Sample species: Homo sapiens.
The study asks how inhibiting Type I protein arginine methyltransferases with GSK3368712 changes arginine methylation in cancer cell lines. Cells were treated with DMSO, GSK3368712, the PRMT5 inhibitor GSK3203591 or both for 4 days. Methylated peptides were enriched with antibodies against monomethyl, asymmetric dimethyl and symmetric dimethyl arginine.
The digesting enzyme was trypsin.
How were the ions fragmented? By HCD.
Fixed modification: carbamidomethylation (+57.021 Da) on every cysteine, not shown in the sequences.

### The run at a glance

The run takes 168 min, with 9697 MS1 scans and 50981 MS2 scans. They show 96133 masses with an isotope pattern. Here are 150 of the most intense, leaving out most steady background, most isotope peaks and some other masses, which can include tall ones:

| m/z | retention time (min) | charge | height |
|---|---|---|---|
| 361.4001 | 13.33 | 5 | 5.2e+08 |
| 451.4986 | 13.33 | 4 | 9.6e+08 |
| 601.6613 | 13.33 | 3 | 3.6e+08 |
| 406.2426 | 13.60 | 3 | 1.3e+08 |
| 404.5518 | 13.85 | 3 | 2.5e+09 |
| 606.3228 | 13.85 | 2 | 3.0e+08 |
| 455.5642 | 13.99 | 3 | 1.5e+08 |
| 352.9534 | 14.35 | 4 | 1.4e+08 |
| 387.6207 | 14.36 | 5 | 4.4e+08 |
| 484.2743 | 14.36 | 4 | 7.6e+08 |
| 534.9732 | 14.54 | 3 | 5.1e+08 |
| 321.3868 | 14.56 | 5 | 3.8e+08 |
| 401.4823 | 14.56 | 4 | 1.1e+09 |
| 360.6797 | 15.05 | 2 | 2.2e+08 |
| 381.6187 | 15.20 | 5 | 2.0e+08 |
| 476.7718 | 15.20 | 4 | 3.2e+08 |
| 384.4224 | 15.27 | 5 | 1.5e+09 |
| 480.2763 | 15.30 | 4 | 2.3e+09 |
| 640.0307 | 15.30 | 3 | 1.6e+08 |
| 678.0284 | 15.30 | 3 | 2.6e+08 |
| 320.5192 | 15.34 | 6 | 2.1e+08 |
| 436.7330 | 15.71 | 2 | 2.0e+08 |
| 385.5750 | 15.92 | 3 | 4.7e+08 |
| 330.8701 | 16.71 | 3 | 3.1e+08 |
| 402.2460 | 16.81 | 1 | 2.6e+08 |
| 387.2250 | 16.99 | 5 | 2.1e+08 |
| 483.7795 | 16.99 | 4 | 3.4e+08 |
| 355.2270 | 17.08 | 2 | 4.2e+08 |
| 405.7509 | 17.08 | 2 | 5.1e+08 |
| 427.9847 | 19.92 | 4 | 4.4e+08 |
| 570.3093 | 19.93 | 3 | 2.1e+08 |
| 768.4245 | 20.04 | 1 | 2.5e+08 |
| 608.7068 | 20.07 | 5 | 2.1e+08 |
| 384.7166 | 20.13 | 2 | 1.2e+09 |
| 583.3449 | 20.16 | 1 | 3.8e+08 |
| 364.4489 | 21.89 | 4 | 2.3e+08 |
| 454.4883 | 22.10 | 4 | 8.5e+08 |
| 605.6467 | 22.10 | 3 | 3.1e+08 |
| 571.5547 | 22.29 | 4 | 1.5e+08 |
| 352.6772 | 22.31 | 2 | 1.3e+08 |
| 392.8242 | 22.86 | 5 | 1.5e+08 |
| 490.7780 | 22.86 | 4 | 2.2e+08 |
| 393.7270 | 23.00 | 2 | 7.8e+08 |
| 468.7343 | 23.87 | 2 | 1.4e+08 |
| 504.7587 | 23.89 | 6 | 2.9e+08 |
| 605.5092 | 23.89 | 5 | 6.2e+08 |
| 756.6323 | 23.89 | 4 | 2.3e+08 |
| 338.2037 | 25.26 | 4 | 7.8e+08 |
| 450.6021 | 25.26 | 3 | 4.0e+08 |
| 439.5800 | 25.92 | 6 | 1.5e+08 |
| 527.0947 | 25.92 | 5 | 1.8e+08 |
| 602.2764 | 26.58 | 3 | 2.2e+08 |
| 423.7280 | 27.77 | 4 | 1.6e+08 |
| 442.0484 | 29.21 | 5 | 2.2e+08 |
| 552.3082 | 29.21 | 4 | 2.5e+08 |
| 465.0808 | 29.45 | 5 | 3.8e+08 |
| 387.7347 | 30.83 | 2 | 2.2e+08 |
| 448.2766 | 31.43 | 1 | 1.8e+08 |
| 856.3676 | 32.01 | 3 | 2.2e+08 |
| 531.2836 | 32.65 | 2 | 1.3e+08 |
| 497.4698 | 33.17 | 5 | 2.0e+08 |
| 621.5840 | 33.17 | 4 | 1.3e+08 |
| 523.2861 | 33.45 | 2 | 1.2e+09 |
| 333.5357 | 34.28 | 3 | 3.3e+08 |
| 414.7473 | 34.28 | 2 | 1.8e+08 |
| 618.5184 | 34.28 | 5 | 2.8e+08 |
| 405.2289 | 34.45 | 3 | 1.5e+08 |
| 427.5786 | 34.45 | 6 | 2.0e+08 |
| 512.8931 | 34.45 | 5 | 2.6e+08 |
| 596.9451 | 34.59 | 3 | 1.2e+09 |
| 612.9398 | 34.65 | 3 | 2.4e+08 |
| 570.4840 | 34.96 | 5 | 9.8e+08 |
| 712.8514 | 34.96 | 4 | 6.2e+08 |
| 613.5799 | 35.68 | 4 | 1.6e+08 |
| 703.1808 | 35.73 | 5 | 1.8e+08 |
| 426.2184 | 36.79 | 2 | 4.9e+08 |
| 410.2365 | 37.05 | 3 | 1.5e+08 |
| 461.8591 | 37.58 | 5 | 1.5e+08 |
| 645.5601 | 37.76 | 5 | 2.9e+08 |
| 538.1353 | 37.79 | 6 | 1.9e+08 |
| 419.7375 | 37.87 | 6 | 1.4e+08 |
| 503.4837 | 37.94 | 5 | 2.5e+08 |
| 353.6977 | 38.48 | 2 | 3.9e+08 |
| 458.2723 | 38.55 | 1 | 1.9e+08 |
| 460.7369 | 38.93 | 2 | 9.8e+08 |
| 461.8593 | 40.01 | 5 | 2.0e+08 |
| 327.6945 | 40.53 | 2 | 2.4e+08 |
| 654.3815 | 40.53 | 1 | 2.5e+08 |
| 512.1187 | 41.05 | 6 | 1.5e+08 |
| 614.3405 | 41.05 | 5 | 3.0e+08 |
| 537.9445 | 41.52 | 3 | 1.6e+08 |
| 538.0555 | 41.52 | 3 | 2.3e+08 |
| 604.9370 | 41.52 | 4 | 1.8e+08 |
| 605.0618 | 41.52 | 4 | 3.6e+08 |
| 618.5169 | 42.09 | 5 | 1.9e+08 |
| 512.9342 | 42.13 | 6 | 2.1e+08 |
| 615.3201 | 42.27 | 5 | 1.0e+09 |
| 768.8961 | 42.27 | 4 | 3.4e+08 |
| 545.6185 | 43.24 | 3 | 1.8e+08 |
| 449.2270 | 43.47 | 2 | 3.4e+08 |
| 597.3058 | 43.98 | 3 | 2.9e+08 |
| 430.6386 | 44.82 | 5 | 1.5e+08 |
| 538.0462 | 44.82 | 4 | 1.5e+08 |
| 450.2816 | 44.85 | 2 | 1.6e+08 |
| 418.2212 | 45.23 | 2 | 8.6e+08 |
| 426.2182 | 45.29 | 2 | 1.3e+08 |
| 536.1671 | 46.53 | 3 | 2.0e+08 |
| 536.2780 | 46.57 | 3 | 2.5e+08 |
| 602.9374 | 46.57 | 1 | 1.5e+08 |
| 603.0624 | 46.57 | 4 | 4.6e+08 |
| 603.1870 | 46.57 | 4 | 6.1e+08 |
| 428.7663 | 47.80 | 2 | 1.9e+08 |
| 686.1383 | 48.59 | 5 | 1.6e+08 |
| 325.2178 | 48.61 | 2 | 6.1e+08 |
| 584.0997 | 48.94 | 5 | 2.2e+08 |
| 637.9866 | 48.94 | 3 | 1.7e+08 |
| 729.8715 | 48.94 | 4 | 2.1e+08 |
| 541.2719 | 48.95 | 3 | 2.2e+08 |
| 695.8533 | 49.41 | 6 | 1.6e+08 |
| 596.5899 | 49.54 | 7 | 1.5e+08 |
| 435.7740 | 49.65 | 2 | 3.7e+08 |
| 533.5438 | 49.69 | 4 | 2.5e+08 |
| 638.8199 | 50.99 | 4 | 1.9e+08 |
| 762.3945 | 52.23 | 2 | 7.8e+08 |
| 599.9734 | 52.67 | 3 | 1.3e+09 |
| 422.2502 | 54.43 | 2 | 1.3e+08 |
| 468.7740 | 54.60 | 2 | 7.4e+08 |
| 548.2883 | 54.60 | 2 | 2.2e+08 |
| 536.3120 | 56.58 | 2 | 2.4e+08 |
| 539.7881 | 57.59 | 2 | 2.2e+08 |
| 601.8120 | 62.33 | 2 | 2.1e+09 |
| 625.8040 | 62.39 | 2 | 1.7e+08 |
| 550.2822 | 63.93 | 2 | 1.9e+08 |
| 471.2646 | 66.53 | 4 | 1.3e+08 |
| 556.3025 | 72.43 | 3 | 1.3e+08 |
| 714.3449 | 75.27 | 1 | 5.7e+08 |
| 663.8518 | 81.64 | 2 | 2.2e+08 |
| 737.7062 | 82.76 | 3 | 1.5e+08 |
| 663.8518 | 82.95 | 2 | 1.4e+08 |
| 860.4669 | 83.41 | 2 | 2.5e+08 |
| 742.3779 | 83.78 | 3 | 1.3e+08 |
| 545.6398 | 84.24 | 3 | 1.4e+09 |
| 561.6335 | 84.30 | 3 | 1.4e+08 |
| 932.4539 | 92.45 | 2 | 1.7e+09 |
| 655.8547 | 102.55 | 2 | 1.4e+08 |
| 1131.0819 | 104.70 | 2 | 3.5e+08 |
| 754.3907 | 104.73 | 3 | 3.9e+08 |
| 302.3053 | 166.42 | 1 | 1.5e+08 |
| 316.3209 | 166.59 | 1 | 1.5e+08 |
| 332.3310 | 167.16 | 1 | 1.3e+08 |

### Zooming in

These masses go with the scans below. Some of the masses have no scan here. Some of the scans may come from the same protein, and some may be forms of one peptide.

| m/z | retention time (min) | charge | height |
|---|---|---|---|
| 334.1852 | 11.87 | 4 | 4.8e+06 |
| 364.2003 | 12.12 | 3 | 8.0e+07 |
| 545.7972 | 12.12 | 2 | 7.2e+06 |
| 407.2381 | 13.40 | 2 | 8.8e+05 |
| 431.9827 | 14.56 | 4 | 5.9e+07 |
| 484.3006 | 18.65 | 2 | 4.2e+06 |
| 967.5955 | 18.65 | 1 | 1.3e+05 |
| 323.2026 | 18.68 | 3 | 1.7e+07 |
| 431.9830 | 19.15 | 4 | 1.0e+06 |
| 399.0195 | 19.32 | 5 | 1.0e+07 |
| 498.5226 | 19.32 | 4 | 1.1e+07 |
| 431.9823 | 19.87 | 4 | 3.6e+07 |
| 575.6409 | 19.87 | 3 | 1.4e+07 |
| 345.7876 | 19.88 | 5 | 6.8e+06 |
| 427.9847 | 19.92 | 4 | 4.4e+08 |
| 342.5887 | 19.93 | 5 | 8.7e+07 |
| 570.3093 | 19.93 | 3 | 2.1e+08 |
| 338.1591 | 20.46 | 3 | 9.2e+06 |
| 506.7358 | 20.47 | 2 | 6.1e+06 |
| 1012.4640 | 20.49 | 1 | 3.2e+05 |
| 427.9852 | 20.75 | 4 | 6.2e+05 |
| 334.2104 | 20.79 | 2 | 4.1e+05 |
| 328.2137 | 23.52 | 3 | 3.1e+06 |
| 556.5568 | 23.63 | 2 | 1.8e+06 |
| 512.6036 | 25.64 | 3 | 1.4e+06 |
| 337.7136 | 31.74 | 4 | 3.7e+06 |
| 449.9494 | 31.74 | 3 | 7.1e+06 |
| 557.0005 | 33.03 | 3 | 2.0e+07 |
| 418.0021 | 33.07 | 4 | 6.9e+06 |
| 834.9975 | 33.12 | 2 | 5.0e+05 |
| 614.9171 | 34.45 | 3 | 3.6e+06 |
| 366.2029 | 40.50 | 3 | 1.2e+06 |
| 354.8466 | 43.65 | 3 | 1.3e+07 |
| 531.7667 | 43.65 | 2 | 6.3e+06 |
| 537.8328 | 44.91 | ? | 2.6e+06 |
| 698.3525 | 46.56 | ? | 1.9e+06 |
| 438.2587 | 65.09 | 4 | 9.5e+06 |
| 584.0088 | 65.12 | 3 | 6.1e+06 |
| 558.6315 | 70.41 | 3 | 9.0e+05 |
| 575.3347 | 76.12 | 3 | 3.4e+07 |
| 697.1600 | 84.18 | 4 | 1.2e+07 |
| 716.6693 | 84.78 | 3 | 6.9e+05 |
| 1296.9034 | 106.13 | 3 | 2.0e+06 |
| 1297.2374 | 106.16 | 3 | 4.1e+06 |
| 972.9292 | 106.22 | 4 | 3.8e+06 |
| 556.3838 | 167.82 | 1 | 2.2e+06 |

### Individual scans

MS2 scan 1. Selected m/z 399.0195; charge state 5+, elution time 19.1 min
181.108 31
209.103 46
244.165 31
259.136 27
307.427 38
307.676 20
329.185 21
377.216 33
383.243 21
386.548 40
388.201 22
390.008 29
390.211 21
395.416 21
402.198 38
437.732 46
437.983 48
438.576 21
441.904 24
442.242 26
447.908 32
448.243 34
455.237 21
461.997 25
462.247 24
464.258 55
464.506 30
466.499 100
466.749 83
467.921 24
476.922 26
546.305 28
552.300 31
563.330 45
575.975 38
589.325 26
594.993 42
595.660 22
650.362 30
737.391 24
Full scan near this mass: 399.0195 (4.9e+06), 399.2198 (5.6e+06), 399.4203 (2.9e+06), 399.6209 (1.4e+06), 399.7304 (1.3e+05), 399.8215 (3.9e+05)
Match: HASER(+28.03)GHLR(+28.03)GPSSYRPK, probability 35%
Ions assigned: a2 = 181.11, b2 = 209.10, y2 = 244.17, y3-NH3 = 383.24, b10+++ = 386.55, parent-H2O^5 = 395.42, b7++ = 402.20, b12+++ = 447.91, b12+++ 13C = 448.24, b13+++ = 476.92, y4-NH3 = 546.31, y4 = 563.33, y15+++ = 594.99, y5 = 650.36, y6 = 737.39

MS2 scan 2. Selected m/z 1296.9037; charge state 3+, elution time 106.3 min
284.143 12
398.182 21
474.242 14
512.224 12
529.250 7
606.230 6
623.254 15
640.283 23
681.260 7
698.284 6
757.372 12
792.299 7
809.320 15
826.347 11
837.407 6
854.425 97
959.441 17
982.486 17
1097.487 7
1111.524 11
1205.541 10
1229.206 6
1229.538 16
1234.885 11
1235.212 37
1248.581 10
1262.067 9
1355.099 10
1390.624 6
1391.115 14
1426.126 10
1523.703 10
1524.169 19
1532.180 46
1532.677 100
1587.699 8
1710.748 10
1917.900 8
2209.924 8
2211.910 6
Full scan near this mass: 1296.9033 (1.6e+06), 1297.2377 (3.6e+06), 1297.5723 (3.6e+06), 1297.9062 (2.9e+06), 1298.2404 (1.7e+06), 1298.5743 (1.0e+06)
Match: DAPWNNQPDAAWNSQFEGPWNSQHEQPPWGGGQR, probability 90%
Ions assigned: int(PWN) = 398.18, y5 = 474.24, int(PWNN) = 512.22, int(PWNNQ) = 640.28, b6-NH3 = 681.26, b6 = 698.28, y7 = 757.37, b7-NH3 = 809.32, b7 = 826.35, y8-NH3 = 837.41, y8 = 854.43, y17++ = 959.44, y9 = 982.49, y19++ = 1097.49, y10 = 1111.52, y32+++ = 1234.89, y32+++ 13C = 1235.21, y11 = 1248.58, y22++ = 1262.07, y23++ = 1355.10, y24++ = 1390.62, y24++ 13C = 1391.12, y25++ = 1426.13, y27++ = 1532.18, y27++ 13C = 1532.68, y28-NH3++ = 1587.70, y17 = 1917.90

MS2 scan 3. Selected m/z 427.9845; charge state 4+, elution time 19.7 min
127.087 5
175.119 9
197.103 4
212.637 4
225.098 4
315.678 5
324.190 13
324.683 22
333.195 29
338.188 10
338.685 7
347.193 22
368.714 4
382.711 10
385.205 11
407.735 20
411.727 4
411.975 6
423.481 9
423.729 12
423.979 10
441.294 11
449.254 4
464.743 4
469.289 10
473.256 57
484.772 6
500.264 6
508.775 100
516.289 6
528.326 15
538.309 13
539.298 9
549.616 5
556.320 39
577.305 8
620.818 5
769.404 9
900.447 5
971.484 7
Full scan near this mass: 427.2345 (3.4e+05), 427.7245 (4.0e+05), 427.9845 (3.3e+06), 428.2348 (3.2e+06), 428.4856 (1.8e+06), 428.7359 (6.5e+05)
Match: QR(+28.03)GVSHAMGGR(+28.03)GGINR, probability 35%
Ions assigned: y1 = 175.12, int(SH-CO) = 197.10, int(SH) = 225.10, b6-H2O++ = 338.19, b6++ = 347.19, b7++ = 382.71, y11+++ = 385.21, y8++ = 407.74, parent-H2O++++ = 423.48, parent-NH3++++ = 423.73, parent-NH3++++ 13C = 423.98, a4 = 441.29, y9-NH3++ = 464.74, b4 = 469.29, y9++ = 473.26, y10-NH3++ = 500.26, y10++ = 508.78, y5 = 516.29, a5 = 528.33, b5-H2O = 538.31, b5-NH3 = 539.30, b5 = 556.32, y11++ = 577.31, y12++ = 620.82

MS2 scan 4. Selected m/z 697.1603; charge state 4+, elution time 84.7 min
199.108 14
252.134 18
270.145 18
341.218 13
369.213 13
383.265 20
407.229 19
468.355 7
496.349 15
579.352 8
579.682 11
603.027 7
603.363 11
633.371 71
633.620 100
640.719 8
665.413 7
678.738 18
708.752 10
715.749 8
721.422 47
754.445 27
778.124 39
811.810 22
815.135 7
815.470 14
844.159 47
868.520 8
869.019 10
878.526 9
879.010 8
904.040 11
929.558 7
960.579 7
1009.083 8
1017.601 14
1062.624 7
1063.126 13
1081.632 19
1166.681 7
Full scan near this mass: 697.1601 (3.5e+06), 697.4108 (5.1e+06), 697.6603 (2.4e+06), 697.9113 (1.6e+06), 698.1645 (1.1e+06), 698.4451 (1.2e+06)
Match: VGVPTAVQNLAPR(+28.03)AAVAAAAPR(+28.03)AVAPYK, probability 35%
Ions assigned: int(PT) = 199.11, int(PTA-H2O) = 252.13, int(PTA) = 270.15, int(VPTA) = 369.21, y3 = 407.23, y17+++ = 579.35, y17+++ 13C = 579.68, y18+++ = 603.03, y18+++ 13C = 603.36, y25++++ = 633.37, y25++++ 13C = 633.62, y19+++ = 640.72, y20+++ = 678.74, y21+++ = 721.42, y22+++ = 754.45, y23+++ = 778.12, y24+++ = 811.81, y7-NH3 = 815.47, y25+++ = 844.16, y17++ = 868.52, y17++ 13C = 869.02, y18++ = 904.04, y8 = 929.56, y19++ = 960.58, y20-NH3++ = 1009.08, y20++ = 1017.60, y21++ = 1081.63, y23++ = 1166.68

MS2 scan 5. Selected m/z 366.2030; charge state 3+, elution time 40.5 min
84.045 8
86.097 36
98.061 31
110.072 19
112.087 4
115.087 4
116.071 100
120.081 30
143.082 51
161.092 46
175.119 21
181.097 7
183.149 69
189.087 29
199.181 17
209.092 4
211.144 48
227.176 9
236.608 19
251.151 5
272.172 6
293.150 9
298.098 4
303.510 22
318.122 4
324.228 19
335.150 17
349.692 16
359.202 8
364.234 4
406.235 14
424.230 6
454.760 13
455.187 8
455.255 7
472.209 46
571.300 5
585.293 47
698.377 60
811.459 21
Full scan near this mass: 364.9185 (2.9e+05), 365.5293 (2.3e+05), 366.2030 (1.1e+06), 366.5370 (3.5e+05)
Match: STPLLIHCR, probability 99%
Ions assigned: L/I immonium = 86.10, H immonium = 110.07, R-NH3 immonium = 112.09, a2 = 161.09, y1 = 175.12, int(PL-CO) = 183.15, b2 = 189.09, int(LL-CO) = 199.18, int(PL) = 211.14, int(LL) = 227.18, y3++ = 236.61, int(IH) = 251.15, y4++ = 293.15, int(HC) = 298.10, y7+++ = 303.51, y2-NH3 = 318.12, int(PLL) = 324.23, y2 = 335.15, y5++ = 349.69, int(LIH) = 364.23, y6++ = 406.24, y7++ = 454.76, y3-NH3 = 455.19, y3 = 472.21, y4 = 585.29, y5 = 698.38, y6 = 811.46

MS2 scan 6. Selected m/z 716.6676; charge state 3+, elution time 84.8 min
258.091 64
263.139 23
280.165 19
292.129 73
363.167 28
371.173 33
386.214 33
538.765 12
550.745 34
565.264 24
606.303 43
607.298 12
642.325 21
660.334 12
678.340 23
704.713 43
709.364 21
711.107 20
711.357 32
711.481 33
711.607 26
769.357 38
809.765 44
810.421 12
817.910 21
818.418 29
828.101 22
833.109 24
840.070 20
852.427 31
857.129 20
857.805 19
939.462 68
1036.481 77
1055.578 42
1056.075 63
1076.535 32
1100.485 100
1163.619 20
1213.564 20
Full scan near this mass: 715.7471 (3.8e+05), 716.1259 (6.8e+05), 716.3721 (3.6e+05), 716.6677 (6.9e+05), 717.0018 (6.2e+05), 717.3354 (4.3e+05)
Match: TTYQALPCLPSM(+15.99)YGYPNR, probability 90%
Ions assigned: int(YQA) = 363.17, int(LPC) = 371.17, y3 = 386.21, y9++ = 550.75, b5 = 565.26, y5 = 606.30, y10++ = 607.30, b6-H2O = 660.33, b6 = 678.34, y6 = 769.36, y9-CH4SO = 1036.48, y9 = 1100.49, y10 = 1213.56

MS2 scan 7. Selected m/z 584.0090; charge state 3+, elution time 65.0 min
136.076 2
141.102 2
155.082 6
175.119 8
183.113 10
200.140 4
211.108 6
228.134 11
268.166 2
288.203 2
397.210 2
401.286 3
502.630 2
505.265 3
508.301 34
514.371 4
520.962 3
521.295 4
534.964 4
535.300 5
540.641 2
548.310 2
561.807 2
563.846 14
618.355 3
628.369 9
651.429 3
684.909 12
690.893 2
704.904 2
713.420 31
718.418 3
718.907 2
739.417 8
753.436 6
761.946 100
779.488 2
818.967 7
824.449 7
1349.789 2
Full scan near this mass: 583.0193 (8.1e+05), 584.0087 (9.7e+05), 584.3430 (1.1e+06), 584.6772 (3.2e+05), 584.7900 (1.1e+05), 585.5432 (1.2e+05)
Match: INPGLEYR(+28.03)QHLLLR, probability 90%
Ions assigned: Y immonium = 136.08, int(PG) = 155.08, y1 = 175.12, a2 = 200.14, b2-NH3 = 211.11, b2 = 228.13, int(PGL) = 268.17, y2 = 288.20, int(PGLE) = 397.21, y3 = 401.29, y12+++ = 508.30, y4 = 514.37, y8++ = 563.85, y9++ = 628.37, y5 = 651.43, y10++ = 684.91, y11-NH3++ = 704.90, y11++ = 713.42, y12-NH3++ = 753.44, y12++ = 761.95, y6 = 779.49, y13++ = 818.97

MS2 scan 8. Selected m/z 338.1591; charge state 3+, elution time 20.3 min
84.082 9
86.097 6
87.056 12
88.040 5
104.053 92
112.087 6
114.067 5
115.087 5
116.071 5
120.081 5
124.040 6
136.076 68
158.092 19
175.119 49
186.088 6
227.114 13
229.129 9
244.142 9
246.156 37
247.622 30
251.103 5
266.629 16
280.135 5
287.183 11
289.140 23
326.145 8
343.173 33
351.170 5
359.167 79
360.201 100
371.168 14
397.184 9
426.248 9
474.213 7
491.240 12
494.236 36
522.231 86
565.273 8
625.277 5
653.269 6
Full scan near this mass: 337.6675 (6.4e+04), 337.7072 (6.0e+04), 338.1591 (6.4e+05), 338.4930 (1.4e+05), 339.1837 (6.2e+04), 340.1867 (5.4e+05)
Match: SRDYMNAR, probability 99%
Ions assigned: N immonium = 87.06, D immonium = 88.04, M immonium = 104.05, R-NH3 immonium = 112.09, Y immonium = 136.08, y1-NH3 = 158.09, y1 = 175.12, int(NA) = 186.09, b2-NH3 = 227.11, y2-NH3 = 229.13, b2 = 244.14, y2 = 246.16, y3-NH3 = 343.17, b3 = 359.17, y3 = 360.20, y4-NH3 = 474.21, y4 = 491.24, a4 = 494.24, b4 = 522.23, a5 = 625.28, b5 = 653.27

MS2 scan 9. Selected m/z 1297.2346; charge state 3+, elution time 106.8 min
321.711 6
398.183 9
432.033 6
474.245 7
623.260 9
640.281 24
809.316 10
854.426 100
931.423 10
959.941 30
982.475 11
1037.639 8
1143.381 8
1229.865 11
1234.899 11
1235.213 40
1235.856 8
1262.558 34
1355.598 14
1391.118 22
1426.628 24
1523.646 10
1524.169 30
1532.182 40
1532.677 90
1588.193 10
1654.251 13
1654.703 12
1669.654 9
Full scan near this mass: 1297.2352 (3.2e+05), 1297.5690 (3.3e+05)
Match: DAPWNNQPDAAWNSQFEGPWN(+0.98)SQHEQPPWGGGQR, probability 40%; or DAPWNNQPDAAWNSQFEGPWNSQ(+0.98)HEQPPWGGGQR, probability 30%; or DAPWNNQPDAAWNSQFEGPWNSQHEQ(+0.98)PPWGGGQR, probability 10%
The doubt is over which residue is modified.
Ions assigned (best match): int(PWN) = 398.18, y5 = 474.25, int(PWNNQ) = 640.28, b7-NH3 = 809.32, y8 = 854.43, y16++ = 931.42, y17++ = 959.94, y9 = 982.48, y32+++ = 1235.21, y22++ = 1262.56, y23++ = 1355.60, y24++ = 1391.12, y25++ = 1426.63, y27-H2O++ = 1523.65, y27-NH3++ = 1524.17, y27++ = 1532.68, y28-NH3++ = 1588.19

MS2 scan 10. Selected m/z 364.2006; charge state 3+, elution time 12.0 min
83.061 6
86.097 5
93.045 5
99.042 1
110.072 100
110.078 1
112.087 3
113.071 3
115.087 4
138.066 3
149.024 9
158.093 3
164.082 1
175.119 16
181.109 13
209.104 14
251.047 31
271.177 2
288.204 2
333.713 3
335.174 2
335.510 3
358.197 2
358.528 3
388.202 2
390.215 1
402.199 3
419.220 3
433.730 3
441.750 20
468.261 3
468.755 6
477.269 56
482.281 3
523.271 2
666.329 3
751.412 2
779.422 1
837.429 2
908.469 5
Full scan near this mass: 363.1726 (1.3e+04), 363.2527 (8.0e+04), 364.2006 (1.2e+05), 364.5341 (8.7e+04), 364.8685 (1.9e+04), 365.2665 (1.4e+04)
Match: HASER(+28.03)GHLR, probability 90%
Ions assigned: L/I immonium = 86.10, H immonium = 110.07, R-NH3 immonium = 112.09, y1-NH3 = 158.09, y1 = 175.12, a2 = 181.11, b2 = 209.10, y2-NH3 = 271.18, y2 = 288.20, y5++ = 333.71, parent-H2O+++ = 358.20, parent-NH3+++ = 358.53, b7++ = 402.20, y7++ = 441.75, y8-H2O++ = 468.26, y8-NH3++ = 468.76, y8++ = 477.27, y4 = 482.28, b6 = 666.33

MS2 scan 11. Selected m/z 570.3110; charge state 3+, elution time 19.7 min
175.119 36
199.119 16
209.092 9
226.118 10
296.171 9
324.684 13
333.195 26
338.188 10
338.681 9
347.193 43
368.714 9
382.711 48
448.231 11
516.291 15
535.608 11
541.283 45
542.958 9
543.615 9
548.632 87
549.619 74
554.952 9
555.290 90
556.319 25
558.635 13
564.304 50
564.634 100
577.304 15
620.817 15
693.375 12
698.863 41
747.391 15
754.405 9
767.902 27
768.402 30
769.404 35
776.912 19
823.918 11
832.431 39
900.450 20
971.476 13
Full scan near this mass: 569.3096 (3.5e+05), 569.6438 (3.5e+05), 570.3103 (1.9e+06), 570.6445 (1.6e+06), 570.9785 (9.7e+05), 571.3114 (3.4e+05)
Match: QR(+28.03)GVSHAMGGR(+28.03)GGINR, probability 85%
Ions assigned: y1 = 175.12, b2-NH3 = 296.17, b6-H2O++ = 338.19, b6-NH3++ = 338.68, b6++ = 347.19, b7++ = 382.71, b8++ = 448.23, y5 = 516.29, b5 = 556.32, parent-H2O+++ = 564.30, parent-NH3+++ = 564.63, y11++ = 577.30, y12++ = 620.82, b6 = 693.38, y14++ = 698.86, b7-NH3 = 747.39, b15++ = 767.90, b15++ 13C = 768.40

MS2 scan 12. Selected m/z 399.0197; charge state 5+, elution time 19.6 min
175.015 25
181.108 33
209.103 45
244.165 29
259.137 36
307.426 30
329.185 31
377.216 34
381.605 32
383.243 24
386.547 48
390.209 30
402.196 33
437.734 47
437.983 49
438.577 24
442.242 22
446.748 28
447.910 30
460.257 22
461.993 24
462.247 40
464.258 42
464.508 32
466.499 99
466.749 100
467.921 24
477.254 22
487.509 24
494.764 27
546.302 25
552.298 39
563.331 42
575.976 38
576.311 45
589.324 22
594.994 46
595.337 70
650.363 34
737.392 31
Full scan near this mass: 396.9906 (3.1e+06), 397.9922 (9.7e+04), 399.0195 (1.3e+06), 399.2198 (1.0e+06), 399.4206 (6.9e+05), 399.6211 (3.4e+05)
Match: HASER(+28.03)GHLR(+28.03)GPSSYRPK, probability 35%
Ions assigned: a2 = 181.11, b2 = 209.10, y2 = 244.17, y3-NH3 = 383.24, b10+++ = 386.55, b7++ = 402.20, b12+++ = 447.91, y4-NH3 = 546.30, y4 = 563.33, y15+++ = 594.99, y5 = 650.36, y6 = 737.39

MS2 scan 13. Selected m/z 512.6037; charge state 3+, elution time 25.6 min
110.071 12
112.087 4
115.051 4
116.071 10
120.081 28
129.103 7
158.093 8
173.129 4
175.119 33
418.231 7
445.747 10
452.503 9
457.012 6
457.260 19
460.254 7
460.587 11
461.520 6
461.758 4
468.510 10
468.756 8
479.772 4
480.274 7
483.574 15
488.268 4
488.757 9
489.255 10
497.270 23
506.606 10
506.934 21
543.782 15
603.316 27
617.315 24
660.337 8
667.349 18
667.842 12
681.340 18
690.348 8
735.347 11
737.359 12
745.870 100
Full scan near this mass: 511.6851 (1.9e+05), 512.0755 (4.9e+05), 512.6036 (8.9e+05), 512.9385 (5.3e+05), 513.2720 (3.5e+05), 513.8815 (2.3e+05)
Match: GGGGFR(+28.03)GR(+28.03)GGGGGFQR, probability 35%
Ions assigned: R-NH3 immonium = 112.09, b2 = 115.05, F immonium = 120.08, y1-NH3 = 158.09, y1 = 175.12, y10++ = 488.76, y4-H2O = 489.26, parent-H2O+++ = 506.61, parent-NH3+++ = 506.93, b13++ = 543.78, b7 = 617.32, b15++ = 681.34, y8 = 735.35

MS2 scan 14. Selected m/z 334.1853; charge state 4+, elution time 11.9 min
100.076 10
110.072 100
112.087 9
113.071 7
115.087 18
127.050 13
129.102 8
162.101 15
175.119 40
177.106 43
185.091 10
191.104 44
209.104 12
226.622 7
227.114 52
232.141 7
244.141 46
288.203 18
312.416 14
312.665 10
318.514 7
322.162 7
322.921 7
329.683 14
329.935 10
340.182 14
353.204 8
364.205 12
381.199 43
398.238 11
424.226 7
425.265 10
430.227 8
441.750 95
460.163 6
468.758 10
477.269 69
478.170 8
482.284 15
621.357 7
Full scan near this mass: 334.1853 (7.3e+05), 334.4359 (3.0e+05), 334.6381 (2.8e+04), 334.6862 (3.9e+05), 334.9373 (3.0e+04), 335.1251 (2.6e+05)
Compared with scan 10, the neutral mass is about 243.13 Da heavier. Shared peaks include scan 10's y1, y2, y4, y7++ and y8++.
Match: SRHASER(+28.03)GHLR, probability 80%
Ions assigned: H immonium = 110.07, R-NH3 immonium = 112.09, y1 = 175.12, b3++ = 191.10, int(HA) = 209.10, b4++ = 226.62, b2-NH3 = 227.11, b2 = 244.14, y2 = 288.20, y8+++ = 318.51, parent-H2O++++ = 329.68, parent-H2O++++ 13C = 329.94, a3 = 353.20, y9+++ = 364.21, b3 = 381.20, y6++ = 398.24, y3 = 425.27, y7++ = 441.75, y8-NH3++ = 468.76, y8++ = 477.27, y4 = 482.28

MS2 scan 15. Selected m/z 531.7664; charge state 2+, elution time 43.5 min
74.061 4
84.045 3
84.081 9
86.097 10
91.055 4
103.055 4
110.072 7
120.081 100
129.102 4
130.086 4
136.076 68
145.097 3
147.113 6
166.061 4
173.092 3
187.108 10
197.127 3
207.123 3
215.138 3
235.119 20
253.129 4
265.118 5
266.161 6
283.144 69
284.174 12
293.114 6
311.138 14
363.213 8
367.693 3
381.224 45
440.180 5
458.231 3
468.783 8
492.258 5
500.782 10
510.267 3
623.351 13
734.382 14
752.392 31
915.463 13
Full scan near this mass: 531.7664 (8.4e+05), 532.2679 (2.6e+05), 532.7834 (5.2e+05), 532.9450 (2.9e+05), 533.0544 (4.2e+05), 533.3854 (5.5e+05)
Match: FYELEPHK, probability 99%
Ions assigned: E-H2O immonium = 84.05, K-NH3 immonium = 84.08, L/I immonium = 86.10, H immonium = 110.07, F immonium = 120.08, y1-H2O = 129.10, y1-NH3 = 130.09, Y immonium = 136.08, y1 = 147.11, int(PH-CO) = 207.12, int(PH) = 235.12, int(YE-CO) = 265.12, y2-H2O = 266.16, a2 = 283.14, y2 = 284.17, int(YE) = 293.11, b2 = 311.14, y3-H2O = 363.21, y6-H2O++ = 367.69, y3 = 381.22, b3 = 440.18, y7++ = 458.23, y4-H2O = 492.26, y4 = 510.27, y5 = 623.35, y6-H2O = 734.38, y6 = 752.39, y7 = 915.46

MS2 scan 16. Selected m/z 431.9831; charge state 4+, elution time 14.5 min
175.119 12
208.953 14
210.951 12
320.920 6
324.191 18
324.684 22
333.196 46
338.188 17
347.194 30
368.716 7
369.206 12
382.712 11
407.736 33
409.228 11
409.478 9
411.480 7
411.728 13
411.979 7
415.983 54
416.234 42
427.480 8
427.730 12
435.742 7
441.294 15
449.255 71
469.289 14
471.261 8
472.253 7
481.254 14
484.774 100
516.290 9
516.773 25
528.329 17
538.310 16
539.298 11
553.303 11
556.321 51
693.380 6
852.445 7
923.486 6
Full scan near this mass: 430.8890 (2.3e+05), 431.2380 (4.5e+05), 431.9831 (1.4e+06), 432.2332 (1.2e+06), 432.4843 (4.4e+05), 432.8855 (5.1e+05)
Match: QR(+28.03)GVSHAM(+15.99)GGR(+28.03)GGINR, probability 35%
Ions assigned: y1 = 175.12, b6-H2O++ = 338.19, b6++ = 347.19, b7++ = 382.71, y8++ = 407.74, parent-CH4SO++++ = 415.98, parent-CH4SO++++ 13C = 416.23, parent-H2O++++ = 427.48, parent-NH3++++ = 427.73, a4 = 441.29, y9-CH4SO++ = 449.26, b4 = 469.29, y9++ = 481.25, y10-CH4SO++ = 484.77, y5 = 516.29, y10++ = 516.77, a5 = 528.33, b5-H2O = 538.31, b5-NH3 = 539.30, b5 = 556.32, b6 = 693.38

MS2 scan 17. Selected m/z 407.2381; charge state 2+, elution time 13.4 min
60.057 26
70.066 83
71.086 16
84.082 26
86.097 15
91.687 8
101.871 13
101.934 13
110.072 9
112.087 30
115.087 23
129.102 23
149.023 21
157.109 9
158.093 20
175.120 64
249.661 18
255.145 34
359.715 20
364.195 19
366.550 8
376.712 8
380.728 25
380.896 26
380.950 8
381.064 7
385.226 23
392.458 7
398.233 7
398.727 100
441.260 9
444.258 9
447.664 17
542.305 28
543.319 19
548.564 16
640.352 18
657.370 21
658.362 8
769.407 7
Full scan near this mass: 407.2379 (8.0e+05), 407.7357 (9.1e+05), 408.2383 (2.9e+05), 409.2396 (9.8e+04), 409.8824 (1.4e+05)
Match: RNVATPR, probability 99%
Ions assigned: P immonium = 70.07, R-NH3 immonium = 112.09, y1-H2O = 157.11, y1-NH3 = 158.09, y1 = 175.12, y2-NH3 = 255.15, parent-H2O++ = 398.23, parent-NH3++ = 398.73, b4 = 441.26, y4 = 444.26, b5 = 542.31, y6 = 657.37

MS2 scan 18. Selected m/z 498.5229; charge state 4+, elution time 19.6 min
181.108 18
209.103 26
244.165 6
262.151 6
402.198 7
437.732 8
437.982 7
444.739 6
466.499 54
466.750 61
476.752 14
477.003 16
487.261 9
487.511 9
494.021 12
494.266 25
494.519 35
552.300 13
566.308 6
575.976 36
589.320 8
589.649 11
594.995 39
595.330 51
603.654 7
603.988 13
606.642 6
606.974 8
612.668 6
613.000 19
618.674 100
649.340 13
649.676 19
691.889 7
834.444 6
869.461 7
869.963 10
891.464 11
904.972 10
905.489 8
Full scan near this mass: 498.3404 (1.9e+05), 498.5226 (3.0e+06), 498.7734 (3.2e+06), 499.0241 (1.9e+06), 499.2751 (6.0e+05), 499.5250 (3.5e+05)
Match: HASER(+28.03)GHLR(+28.03)GPSSYRPK, probability 35%
Ions assigned: a2 = 181.11, b2 = 209.10, y2 = 244.17, b7++ = 402.20, parent-H2O++++ = 494.02, parent-NH3++++ = 494.27, parent-NH3++++ 13C = 494.52, y15+++ = 595.00, y15+++ 13C = 595.33, y16+++ = 618.67, y12++ = 691.89, y7 = 834.44, y8 = 891.46

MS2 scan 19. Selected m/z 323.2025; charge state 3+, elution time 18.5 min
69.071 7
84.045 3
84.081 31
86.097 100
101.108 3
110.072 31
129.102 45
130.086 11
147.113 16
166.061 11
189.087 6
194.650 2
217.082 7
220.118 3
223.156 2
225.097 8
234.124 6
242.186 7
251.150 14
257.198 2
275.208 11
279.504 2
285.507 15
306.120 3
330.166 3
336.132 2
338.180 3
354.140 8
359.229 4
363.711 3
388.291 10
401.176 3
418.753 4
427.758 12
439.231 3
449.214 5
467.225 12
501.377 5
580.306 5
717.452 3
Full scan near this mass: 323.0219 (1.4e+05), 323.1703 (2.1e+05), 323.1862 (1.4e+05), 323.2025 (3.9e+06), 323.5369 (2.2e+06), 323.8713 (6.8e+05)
Match: IHSEILKK, probability 99%
Ions assigned: E-H2O immonium = 84.05, K-NH3 immonium = 84.08, L/I immonium = 86.10, K immonium = 101.11, H immonium = 110.07, y1-H2O = 129.10, y1-NH3 = 130.09, y1 = 147.11, int(SE-CO) = 189.09, y3++ = 194.65, int(SE) = 217.08, a2 = 223.16, int(HS) = 225.10, int(LK) = 242.19, b2 = 251.15, y2-H2O = 257.20, y2 = 275.21, y7+++ = 285.51, int(SEI) = 330.17, int(HSE-H2O) = 336.13, b3 = 338.18, int(HSE) = 354.14, y6++ = 359.23, y3 = 388.29, y7-H2O++ = 418.75, y7++ = 427.76, a4 = 439.23, b4-H2O = 449.21, b4 = 467.23, y4 = 501.38, b5 = 580.31, y6 = 717.45

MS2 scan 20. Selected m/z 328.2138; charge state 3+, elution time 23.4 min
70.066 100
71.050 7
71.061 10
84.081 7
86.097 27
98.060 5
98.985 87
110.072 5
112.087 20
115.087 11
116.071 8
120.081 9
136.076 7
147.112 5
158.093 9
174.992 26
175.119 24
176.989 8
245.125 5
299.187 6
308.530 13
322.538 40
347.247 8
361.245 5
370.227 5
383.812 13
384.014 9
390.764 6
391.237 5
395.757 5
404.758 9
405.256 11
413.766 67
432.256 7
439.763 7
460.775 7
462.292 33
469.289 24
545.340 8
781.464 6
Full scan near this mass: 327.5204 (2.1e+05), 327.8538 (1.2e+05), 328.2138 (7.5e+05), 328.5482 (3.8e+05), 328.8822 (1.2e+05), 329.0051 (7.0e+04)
Match: RPR(+28.03)LGLSR, probability 75%; or R(+28.03)PRLGLSR, probability 10%
The doubt is over which residue is modified.
Ions assigned (best match): P immonium = 70.07, L/I immonium = 86.10, R-NH3 immonium = 112.09, y1-NH3 = 158.09, y1 = 175.12, y2-NH3 = 245.13, parent-NH3+++ = 322.54, b6++ = 361.25, b7-H2O++ = 395.76, b7++ = 404.76, y7-NH3++ = 405.26, y7++ = 413.77, y4 = 432.26, y5 = 545.34

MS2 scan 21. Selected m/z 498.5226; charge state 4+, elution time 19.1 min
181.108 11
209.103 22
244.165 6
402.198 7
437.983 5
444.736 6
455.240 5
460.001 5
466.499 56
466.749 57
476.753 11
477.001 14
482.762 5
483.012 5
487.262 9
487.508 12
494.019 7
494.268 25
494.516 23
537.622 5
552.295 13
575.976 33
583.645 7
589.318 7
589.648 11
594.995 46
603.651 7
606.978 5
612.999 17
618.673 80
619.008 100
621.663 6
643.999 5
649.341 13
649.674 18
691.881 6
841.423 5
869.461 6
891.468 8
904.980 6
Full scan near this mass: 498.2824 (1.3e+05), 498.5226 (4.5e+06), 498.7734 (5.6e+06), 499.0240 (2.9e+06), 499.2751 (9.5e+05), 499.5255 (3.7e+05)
Match: HASER(+28.03)GHLR(+28.03)GPSSYRPK, probability 35%
Ions assigned: a2 = 181.11, b2 = 209.10, y2 = 244.17, b7++ = 402.20, parent-H2O++++ = 494.02, parent-NH3++++ = 494.27, parent-NH3++++ 13C = 494.52, y15+++ = 595.00, y16+++ = 618.67, y16+++ 13C = 619.01, y12++ = 691.88, y8 = 891.47

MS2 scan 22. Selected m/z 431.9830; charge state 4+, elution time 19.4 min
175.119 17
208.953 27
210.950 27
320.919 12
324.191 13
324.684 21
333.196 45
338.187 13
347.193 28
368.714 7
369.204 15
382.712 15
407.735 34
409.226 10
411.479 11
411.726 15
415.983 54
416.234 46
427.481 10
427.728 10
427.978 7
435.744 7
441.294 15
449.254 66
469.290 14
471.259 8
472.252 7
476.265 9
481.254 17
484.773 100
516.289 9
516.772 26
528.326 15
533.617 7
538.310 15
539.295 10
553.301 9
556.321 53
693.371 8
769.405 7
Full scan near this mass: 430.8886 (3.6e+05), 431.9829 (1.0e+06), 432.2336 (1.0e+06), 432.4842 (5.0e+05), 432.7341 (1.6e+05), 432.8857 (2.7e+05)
Match: QR(+28.03)GVSHAM(+15.99)GGR(+28.03)GGINR, probability 35%
Ions assigned: y1 = 175.12, b6-H2O++ = 338.19, b6++ = 347.19, b7++ = 382.71, y8++ = 407.74, parent-CH4SO++++ = 415.98, parent-CH4SO++++ 13C = 416.23, parent-H2O++++ = 427.48, parent-NH3++++ = 427.73, parent-NH3++++ 13C = 427.98, a4 = 441.29, y9-CH4SO++ = 449.25, b4 = 469.29, y9++ = 481.25, y10-CH4SO++ = 484.77, y5 = 516.29, y10++ = 516.77, a5 = 528.33, b5-H2O = 538.31, b5-NH3 = 539.30, b5 = 556.32

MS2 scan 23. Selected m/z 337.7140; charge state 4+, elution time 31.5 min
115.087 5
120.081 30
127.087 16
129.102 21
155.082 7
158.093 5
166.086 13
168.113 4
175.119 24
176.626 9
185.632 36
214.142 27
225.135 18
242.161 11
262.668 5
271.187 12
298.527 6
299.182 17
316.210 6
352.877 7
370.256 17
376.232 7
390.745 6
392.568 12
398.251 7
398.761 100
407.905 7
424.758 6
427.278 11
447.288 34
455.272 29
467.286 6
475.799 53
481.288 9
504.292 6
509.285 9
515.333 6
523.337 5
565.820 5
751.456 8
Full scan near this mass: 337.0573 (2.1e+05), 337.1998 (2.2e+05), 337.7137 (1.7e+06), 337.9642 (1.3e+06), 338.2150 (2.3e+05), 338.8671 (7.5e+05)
Match: GR(+28.03)GVGPPR(+28.03)GALVR, probability 90%
Ions assigned: int(GP-CO) = 127.09, int(GP) = 155.08, y1-NH3 = 158.09, y1 = 175.12, b2-NH3 = 225.14, b2 = 242.16, a3 = 271.19, y8+++ = 298.53, b3 = 299.18, a4 = 370.26, b4 = 398.25, y7++ = 398.76, a5 = 427.28, y8++ = 447.29, b5 = 455.27, y9-NH3++ = 467.29, y9++ = 475.80, b10++ = 481.29, y5 = 515.33, int(PR(+28.03)GAL) = 523.34

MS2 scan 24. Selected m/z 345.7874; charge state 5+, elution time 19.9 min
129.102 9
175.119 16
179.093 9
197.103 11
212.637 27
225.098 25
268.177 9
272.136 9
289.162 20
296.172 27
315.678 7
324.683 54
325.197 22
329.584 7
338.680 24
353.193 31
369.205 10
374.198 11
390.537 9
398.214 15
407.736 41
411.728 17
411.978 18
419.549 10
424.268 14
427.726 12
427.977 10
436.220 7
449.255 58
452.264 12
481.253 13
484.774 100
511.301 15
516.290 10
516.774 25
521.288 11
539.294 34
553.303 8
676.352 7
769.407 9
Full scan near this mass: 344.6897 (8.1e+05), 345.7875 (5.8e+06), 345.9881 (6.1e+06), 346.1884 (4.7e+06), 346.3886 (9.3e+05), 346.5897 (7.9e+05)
Match: QR(+28.03)GVSHAM(+15.99)GGR(+28.03)GGINR, probability 85%
Ions assigned: y1 = 175.12, y2-NH3 = 272.14, y2 = 289.16, b2-NH3 = 296.17, b6-NH3++ = 338.68, b3-NH3 = 353.19, b7-NH3++ = 374.20, y11+++ = 390.54, y8++ = 407.74, y12+++ = 419.55, y9-CH4SO++ = 449.26, b4-NH3 = 452.26, y9++ = 481.25, y10-CH4SO++ = 484.77, y5 = 516.29, y10++ = 516.77, b5-NH3 = 539.29, b6-NH3 = 676.35

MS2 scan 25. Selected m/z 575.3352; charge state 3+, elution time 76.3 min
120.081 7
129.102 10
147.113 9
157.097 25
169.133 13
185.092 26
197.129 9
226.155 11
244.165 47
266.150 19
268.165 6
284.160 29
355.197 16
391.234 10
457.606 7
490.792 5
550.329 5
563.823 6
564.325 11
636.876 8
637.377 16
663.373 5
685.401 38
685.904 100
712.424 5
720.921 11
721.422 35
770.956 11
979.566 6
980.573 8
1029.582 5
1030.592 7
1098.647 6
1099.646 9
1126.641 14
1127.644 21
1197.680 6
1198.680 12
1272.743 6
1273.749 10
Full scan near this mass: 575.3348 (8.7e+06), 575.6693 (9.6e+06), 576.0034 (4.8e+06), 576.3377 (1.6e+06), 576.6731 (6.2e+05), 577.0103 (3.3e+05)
Match: SPVAPPLGPR(+28.03)YAVFPK, probability 35%
Ions assigned: F immonium = 120.08, y1-H2O = 129.10, y1 = 147.11, a2 = 157.10, int(PV-CO) = 169.13, b2 = 185.09, int(PV) = 197.13, y2-H2O = 226.16, y2 = 244.17, b3-H2O = 266.15, int(PVA) = 268.17, b3 = 284.16, b4 = 355.20, y3 = 391.23, y11++ = 636.88, y12++ = 685.40, y13++ = 720.92, y11 = 1272.74

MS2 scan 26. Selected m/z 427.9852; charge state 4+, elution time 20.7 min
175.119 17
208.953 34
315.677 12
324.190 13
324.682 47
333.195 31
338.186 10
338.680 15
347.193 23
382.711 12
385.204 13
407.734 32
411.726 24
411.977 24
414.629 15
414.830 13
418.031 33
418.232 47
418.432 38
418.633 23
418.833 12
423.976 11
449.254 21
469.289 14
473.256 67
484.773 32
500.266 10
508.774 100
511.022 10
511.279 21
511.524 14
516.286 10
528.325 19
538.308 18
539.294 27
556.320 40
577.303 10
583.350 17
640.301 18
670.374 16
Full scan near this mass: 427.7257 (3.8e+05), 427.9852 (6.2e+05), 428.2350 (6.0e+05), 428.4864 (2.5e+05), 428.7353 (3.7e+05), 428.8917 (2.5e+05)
Match: QR(+28.03)GVSHAMGGR(+28.03)GGINR, probability 35%
Ions assigned: y1 = 175.12, b6-H2O++ = 338.19, b6-NH3++ = 338.68, b6++ = 347.19, b7++ = 382.71, y11+++ = 385.20, y8++ = 407.73, b4 = 469.29, y9++ = 473.26, y10-NH3++ = 500.27, y10++ = 508.77, y5 = 516.29, a5 = 528.33, b5-H2O = 538.31, b5-NH3 = 539.29, b5 = 556.32, y11++ = 577.30

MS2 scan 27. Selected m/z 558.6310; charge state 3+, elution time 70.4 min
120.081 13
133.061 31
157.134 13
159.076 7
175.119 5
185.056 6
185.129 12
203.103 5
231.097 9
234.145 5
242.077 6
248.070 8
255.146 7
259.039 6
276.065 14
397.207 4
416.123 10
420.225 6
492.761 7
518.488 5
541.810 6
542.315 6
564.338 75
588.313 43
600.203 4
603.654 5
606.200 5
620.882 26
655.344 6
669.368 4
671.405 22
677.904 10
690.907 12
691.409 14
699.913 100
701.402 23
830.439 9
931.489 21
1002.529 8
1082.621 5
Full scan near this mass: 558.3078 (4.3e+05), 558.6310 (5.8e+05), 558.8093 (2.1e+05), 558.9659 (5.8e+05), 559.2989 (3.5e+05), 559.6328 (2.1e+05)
Match: DCGTLPNR(+28.03)FVITPR, probability 35%
Ions assigned: F immonium = 120.08, int(GT) = 159.08, y1 = 175.12, a2 = 248.07, y2-NH3 = 255.15, b2 = 276.07, b4-H2O = 416.12, y9++ = 564.34, y10++ = 620.88, y11++ = 671.41, y12-H2O++ = 690.91, y12-H2O++ 13C = 691.41, y12++ = 699.91

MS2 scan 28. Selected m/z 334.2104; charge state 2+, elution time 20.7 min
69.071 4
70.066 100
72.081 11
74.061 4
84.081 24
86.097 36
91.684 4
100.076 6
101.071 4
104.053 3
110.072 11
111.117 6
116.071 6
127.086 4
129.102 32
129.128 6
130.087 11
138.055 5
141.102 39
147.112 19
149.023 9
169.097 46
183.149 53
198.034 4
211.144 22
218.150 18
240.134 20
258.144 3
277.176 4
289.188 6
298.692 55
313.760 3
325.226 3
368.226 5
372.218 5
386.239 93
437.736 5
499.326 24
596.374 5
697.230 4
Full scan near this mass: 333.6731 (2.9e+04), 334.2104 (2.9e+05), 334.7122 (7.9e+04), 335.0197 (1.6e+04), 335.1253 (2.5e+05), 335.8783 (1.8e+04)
Match: APLPAAK, probability 99%
Ions assigned: P immonium = 70.07, K-NH3 immonium = 84.08, L/I immonium = 86.10, y1-H2O = 129.10, y1-NH3 = 130.09, a2 = 141.10, y1 = 147.11, b2 = 169.10, int(PL-CO) = 183.15, int(PL) = 211.14, y2 = 218.15, int(PAA) = 240.13, y3 = 289.19, y6++ = 298.69, y4-H2O = 368.23, y4 = 386.24, y5 = 499.33, y6 = 596.37

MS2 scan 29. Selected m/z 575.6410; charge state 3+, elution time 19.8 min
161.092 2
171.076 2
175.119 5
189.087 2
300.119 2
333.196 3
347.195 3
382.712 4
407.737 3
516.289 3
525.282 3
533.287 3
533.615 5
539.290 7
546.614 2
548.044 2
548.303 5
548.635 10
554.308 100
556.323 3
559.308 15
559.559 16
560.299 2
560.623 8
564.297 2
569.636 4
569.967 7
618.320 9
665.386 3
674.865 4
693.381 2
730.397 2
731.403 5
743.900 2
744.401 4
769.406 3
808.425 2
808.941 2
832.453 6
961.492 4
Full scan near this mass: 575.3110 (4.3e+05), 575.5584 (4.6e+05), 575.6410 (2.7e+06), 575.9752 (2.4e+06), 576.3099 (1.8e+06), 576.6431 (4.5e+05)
Match: QR(+28.03)GVSHAM(+15.99)GGR(+28.03)GGINR, probability 35%
Ions assigned: y1 = 175.12, b6++ = 347.20, b7++ = 382.71, y8++ = 407.74, y5 = 516.29, b5-NH3 = 539.29, parent-CH4SO+++ = 554.31, b5 = 556.32, parent-H2O+++ = 569.64, parent-NH3+++ = 569.97, a6 = 665.39, b6 = 693.38, b10-CH4SO = 961.49

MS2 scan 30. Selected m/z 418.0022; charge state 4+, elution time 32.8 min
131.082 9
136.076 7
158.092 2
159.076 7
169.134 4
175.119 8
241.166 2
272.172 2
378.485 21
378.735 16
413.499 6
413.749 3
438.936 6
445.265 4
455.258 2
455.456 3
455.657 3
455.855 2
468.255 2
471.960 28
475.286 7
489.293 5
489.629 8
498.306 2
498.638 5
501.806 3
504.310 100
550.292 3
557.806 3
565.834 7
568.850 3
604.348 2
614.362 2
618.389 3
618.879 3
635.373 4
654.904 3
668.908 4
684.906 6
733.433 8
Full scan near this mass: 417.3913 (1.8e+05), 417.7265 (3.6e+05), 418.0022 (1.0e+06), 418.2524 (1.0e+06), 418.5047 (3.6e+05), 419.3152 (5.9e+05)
Match: GTPVR(+28.03)GAITR(+28.03)GATVTR, probability 85%
Ions assigned: a2 = 131.08, y1-NH3 = 158.09, b2 = 159.08, y1 = 175.12, y14++++ = 378.49, y14++++ 13C = 378.74, parent-H2O++++ = 413.50, parent-NH3++++ = 413.75, y12+++ = 438.94, y8++ = 445.27, y13+++ = 471.96, y9++ = 501.81, y14+++ = 504.31, y11++ = 565.83

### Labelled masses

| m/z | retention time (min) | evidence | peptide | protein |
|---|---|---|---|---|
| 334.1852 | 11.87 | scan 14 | SRHASER(+28.03)GHLR (uncertain) | ZFC3H1, if the peptide is right |
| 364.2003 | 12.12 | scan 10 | HASER(+28.03)GHLR | ZFC3H1 |
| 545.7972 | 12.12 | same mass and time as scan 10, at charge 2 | HASER(+28.03)GHLR | ZFC3H1 |
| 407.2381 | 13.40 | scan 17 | RNVATPR | PYGM of Oryctolagus cuniculus (or a close relative), a contaminant |
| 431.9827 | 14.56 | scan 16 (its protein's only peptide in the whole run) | QR(+28.03)GVSHAM(+15.99)GGR(+28.03)GGINR (only a guess) | TPR, if the peptide is right (rests on one peptide) |
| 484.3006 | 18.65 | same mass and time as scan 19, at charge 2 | IHSEILKK | PYGM of Oryctolagus cuniculus, a contaminant |
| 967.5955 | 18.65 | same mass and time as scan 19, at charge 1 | IHSEILKK | PYGM of Oryctolagus cuniculus, a contaminant |
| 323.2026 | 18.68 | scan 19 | IHSEILKK | PYGM of Oryctolagus cuniculus, a contaminant |
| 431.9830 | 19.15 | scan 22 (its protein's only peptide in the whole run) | QR(+28.03)GVSHAM(+15.99)GGR(+28.03)GGINR (only a guess) | TPR, if the peptide is right (rests on one peptide) |
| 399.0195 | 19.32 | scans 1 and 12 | HASER(+28.03)GHLR(+28.03)GPSSYRPK (only a guess) | ZFC3H1, if the peptide is right |
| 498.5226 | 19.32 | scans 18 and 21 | HASER(+28.03)GHLR(+28.03)GPSSYRPK (only a guess) | ZFC3H1, if the peptide is right |
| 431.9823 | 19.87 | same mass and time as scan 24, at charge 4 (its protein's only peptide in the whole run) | QR(+28.03)GVSHAM(+15.99)GGR(+28.03)GGINR | TPR (rests on one peptide) |
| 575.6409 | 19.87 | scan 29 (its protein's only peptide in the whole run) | QR(+28.03)GVSHAM(+15.99)GGR(+28.03)GGINR (only a guess) | TPR, if the peptide is right (rests on one peptide) |
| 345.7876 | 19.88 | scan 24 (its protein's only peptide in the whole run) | QR(+28.03)GVSHAM(+15.99)GGR(+28.03)GGINR | TPR (rests on one peptide) |
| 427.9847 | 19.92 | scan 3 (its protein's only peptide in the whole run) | QR(+28.03)GVSHAMGGR(+28.03)GGINR (only a guess) | TPR, if the peptide is right (rests on one peptide) |
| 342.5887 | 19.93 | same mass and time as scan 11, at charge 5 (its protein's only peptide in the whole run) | QR(+28.03)GVSHAMGGR(+28.03)GGINR | TPR (rests on one peptide) |
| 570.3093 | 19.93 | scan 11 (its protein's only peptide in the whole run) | QR(+28.03)GVSHAMGGR(+28.03)GGINR | TPR (rests on one peptide) |
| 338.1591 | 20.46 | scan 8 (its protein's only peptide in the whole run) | SRDYMNAR | CSTF3 (rests on one peptide) |
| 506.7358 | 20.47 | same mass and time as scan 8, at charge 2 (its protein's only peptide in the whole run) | SRDYMNAR | CSTF3 (rests on one peptide) |
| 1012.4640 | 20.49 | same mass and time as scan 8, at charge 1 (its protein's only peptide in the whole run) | SRDYMNAR | CSTF3 (rests on one peptide) |
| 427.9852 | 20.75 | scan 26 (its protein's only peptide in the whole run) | QR(+28.03)GVSHAMGGR(+28.03)GGINR (only a guess) | TPR, if the peptide is right (rests on one peptide) |
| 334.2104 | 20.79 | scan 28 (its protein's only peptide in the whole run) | APLPAAK | MED25 (rests on one peptide) |
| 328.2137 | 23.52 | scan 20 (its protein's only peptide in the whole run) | RPR(+28.03)LGLSR (site uncertain) | FAAP20 (rests on one peptide) |
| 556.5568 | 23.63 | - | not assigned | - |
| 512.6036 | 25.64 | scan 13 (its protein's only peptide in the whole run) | GGGGFR(+28.03)GR(+28.03)GGGGGFQR (only a guess) | HNRNPUL1, if the peptide is right (rests on one peptide) |
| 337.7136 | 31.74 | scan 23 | GR(+28.03)GVGPPR(+28.03)GALVR | KHDRBS1 |
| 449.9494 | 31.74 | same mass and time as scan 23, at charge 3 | GR(+28.03)GVGPPR(+28.03)GALVR | KHDRBS1 |
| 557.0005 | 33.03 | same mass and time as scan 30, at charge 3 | GTPVR(+28.03)GAITR(+28.03)GATVTR | KHDRBS1 |
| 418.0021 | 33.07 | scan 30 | GTPVR(+28.03)GAITR(+28.03)GATVTR | KHDRBS1 |
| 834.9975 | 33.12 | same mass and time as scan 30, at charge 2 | GTPVR(+28.03)GAITR(+28.03)GATVTR | KHDRBS1 |
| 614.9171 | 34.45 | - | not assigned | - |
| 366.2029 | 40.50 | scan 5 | STPLLIHCR | PTPRC |
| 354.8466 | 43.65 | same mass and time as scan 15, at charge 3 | FYELEPHK | PYGM of Oryctolagus cuniculus, a contaminant |
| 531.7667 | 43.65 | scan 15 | FYELEPHK | PYGM of Oryctolagus cuniculus, a contaminant |
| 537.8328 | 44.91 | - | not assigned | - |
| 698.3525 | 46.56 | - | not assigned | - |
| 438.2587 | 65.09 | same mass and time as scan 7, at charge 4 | INPGLEYR(+28.03)QHLLLR | KMT2C |
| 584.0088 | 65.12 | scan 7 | INPGLEYR(+28.03)QHLLLR | KMT2C |
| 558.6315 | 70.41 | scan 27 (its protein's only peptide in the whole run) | DCGTLPNR(+28.03)FVITPR (only a guess) | POM121, if the peptide is right (rests on one peptide) |
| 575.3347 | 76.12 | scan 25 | SPVAPPLGPR(+28.03)YAVFPK (only a guess) | KMT2C, if the peptide is right |
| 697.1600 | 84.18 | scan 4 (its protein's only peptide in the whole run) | VGVPTAVQNLAPR(+28.03)AAVAAAAPR(+28.03)AVAPYK (only a guess) | PABPC4, if the peptide is right (rests on one peptide) |
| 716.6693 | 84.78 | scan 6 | TTYQALPCLPSM(+15.99)YGYPNR | COPA |
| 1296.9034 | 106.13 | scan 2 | DAPWNNQPDAAWNSQFEGPWNSQHEQPPWGGGQR | CHERP |
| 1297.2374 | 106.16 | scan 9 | DAPWNNQPDAAWNSQFEGPWN(+0.98)SQHEQPPWGGGQR (site uncertain) | CHERP |
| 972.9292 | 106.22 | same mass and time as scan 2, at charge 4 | DAPWNNQPDAAWNSQFEGPWNSQHEQPPWGGGQR | CHERP |
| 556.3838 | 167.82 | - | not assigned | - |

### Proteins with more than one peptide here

- Scans 15, 17 and 19: 3 peptides of Glycogen phosphorylase, muscle form (PYGM, P00489, Oryctolagus cuniculus), a common contaminant. These scans cover residues 44-50, 459-466 and 472-479 of its 843 residues. 1 of the peptides could also come from a close relative.
- Scans 23 and 30: 2 peptides of KH domain-containing, RNA-binding, signal transduction-associated protein 1 (KHDRBS1, Q07666). These scans cover residues 303-331 of its 443 residues.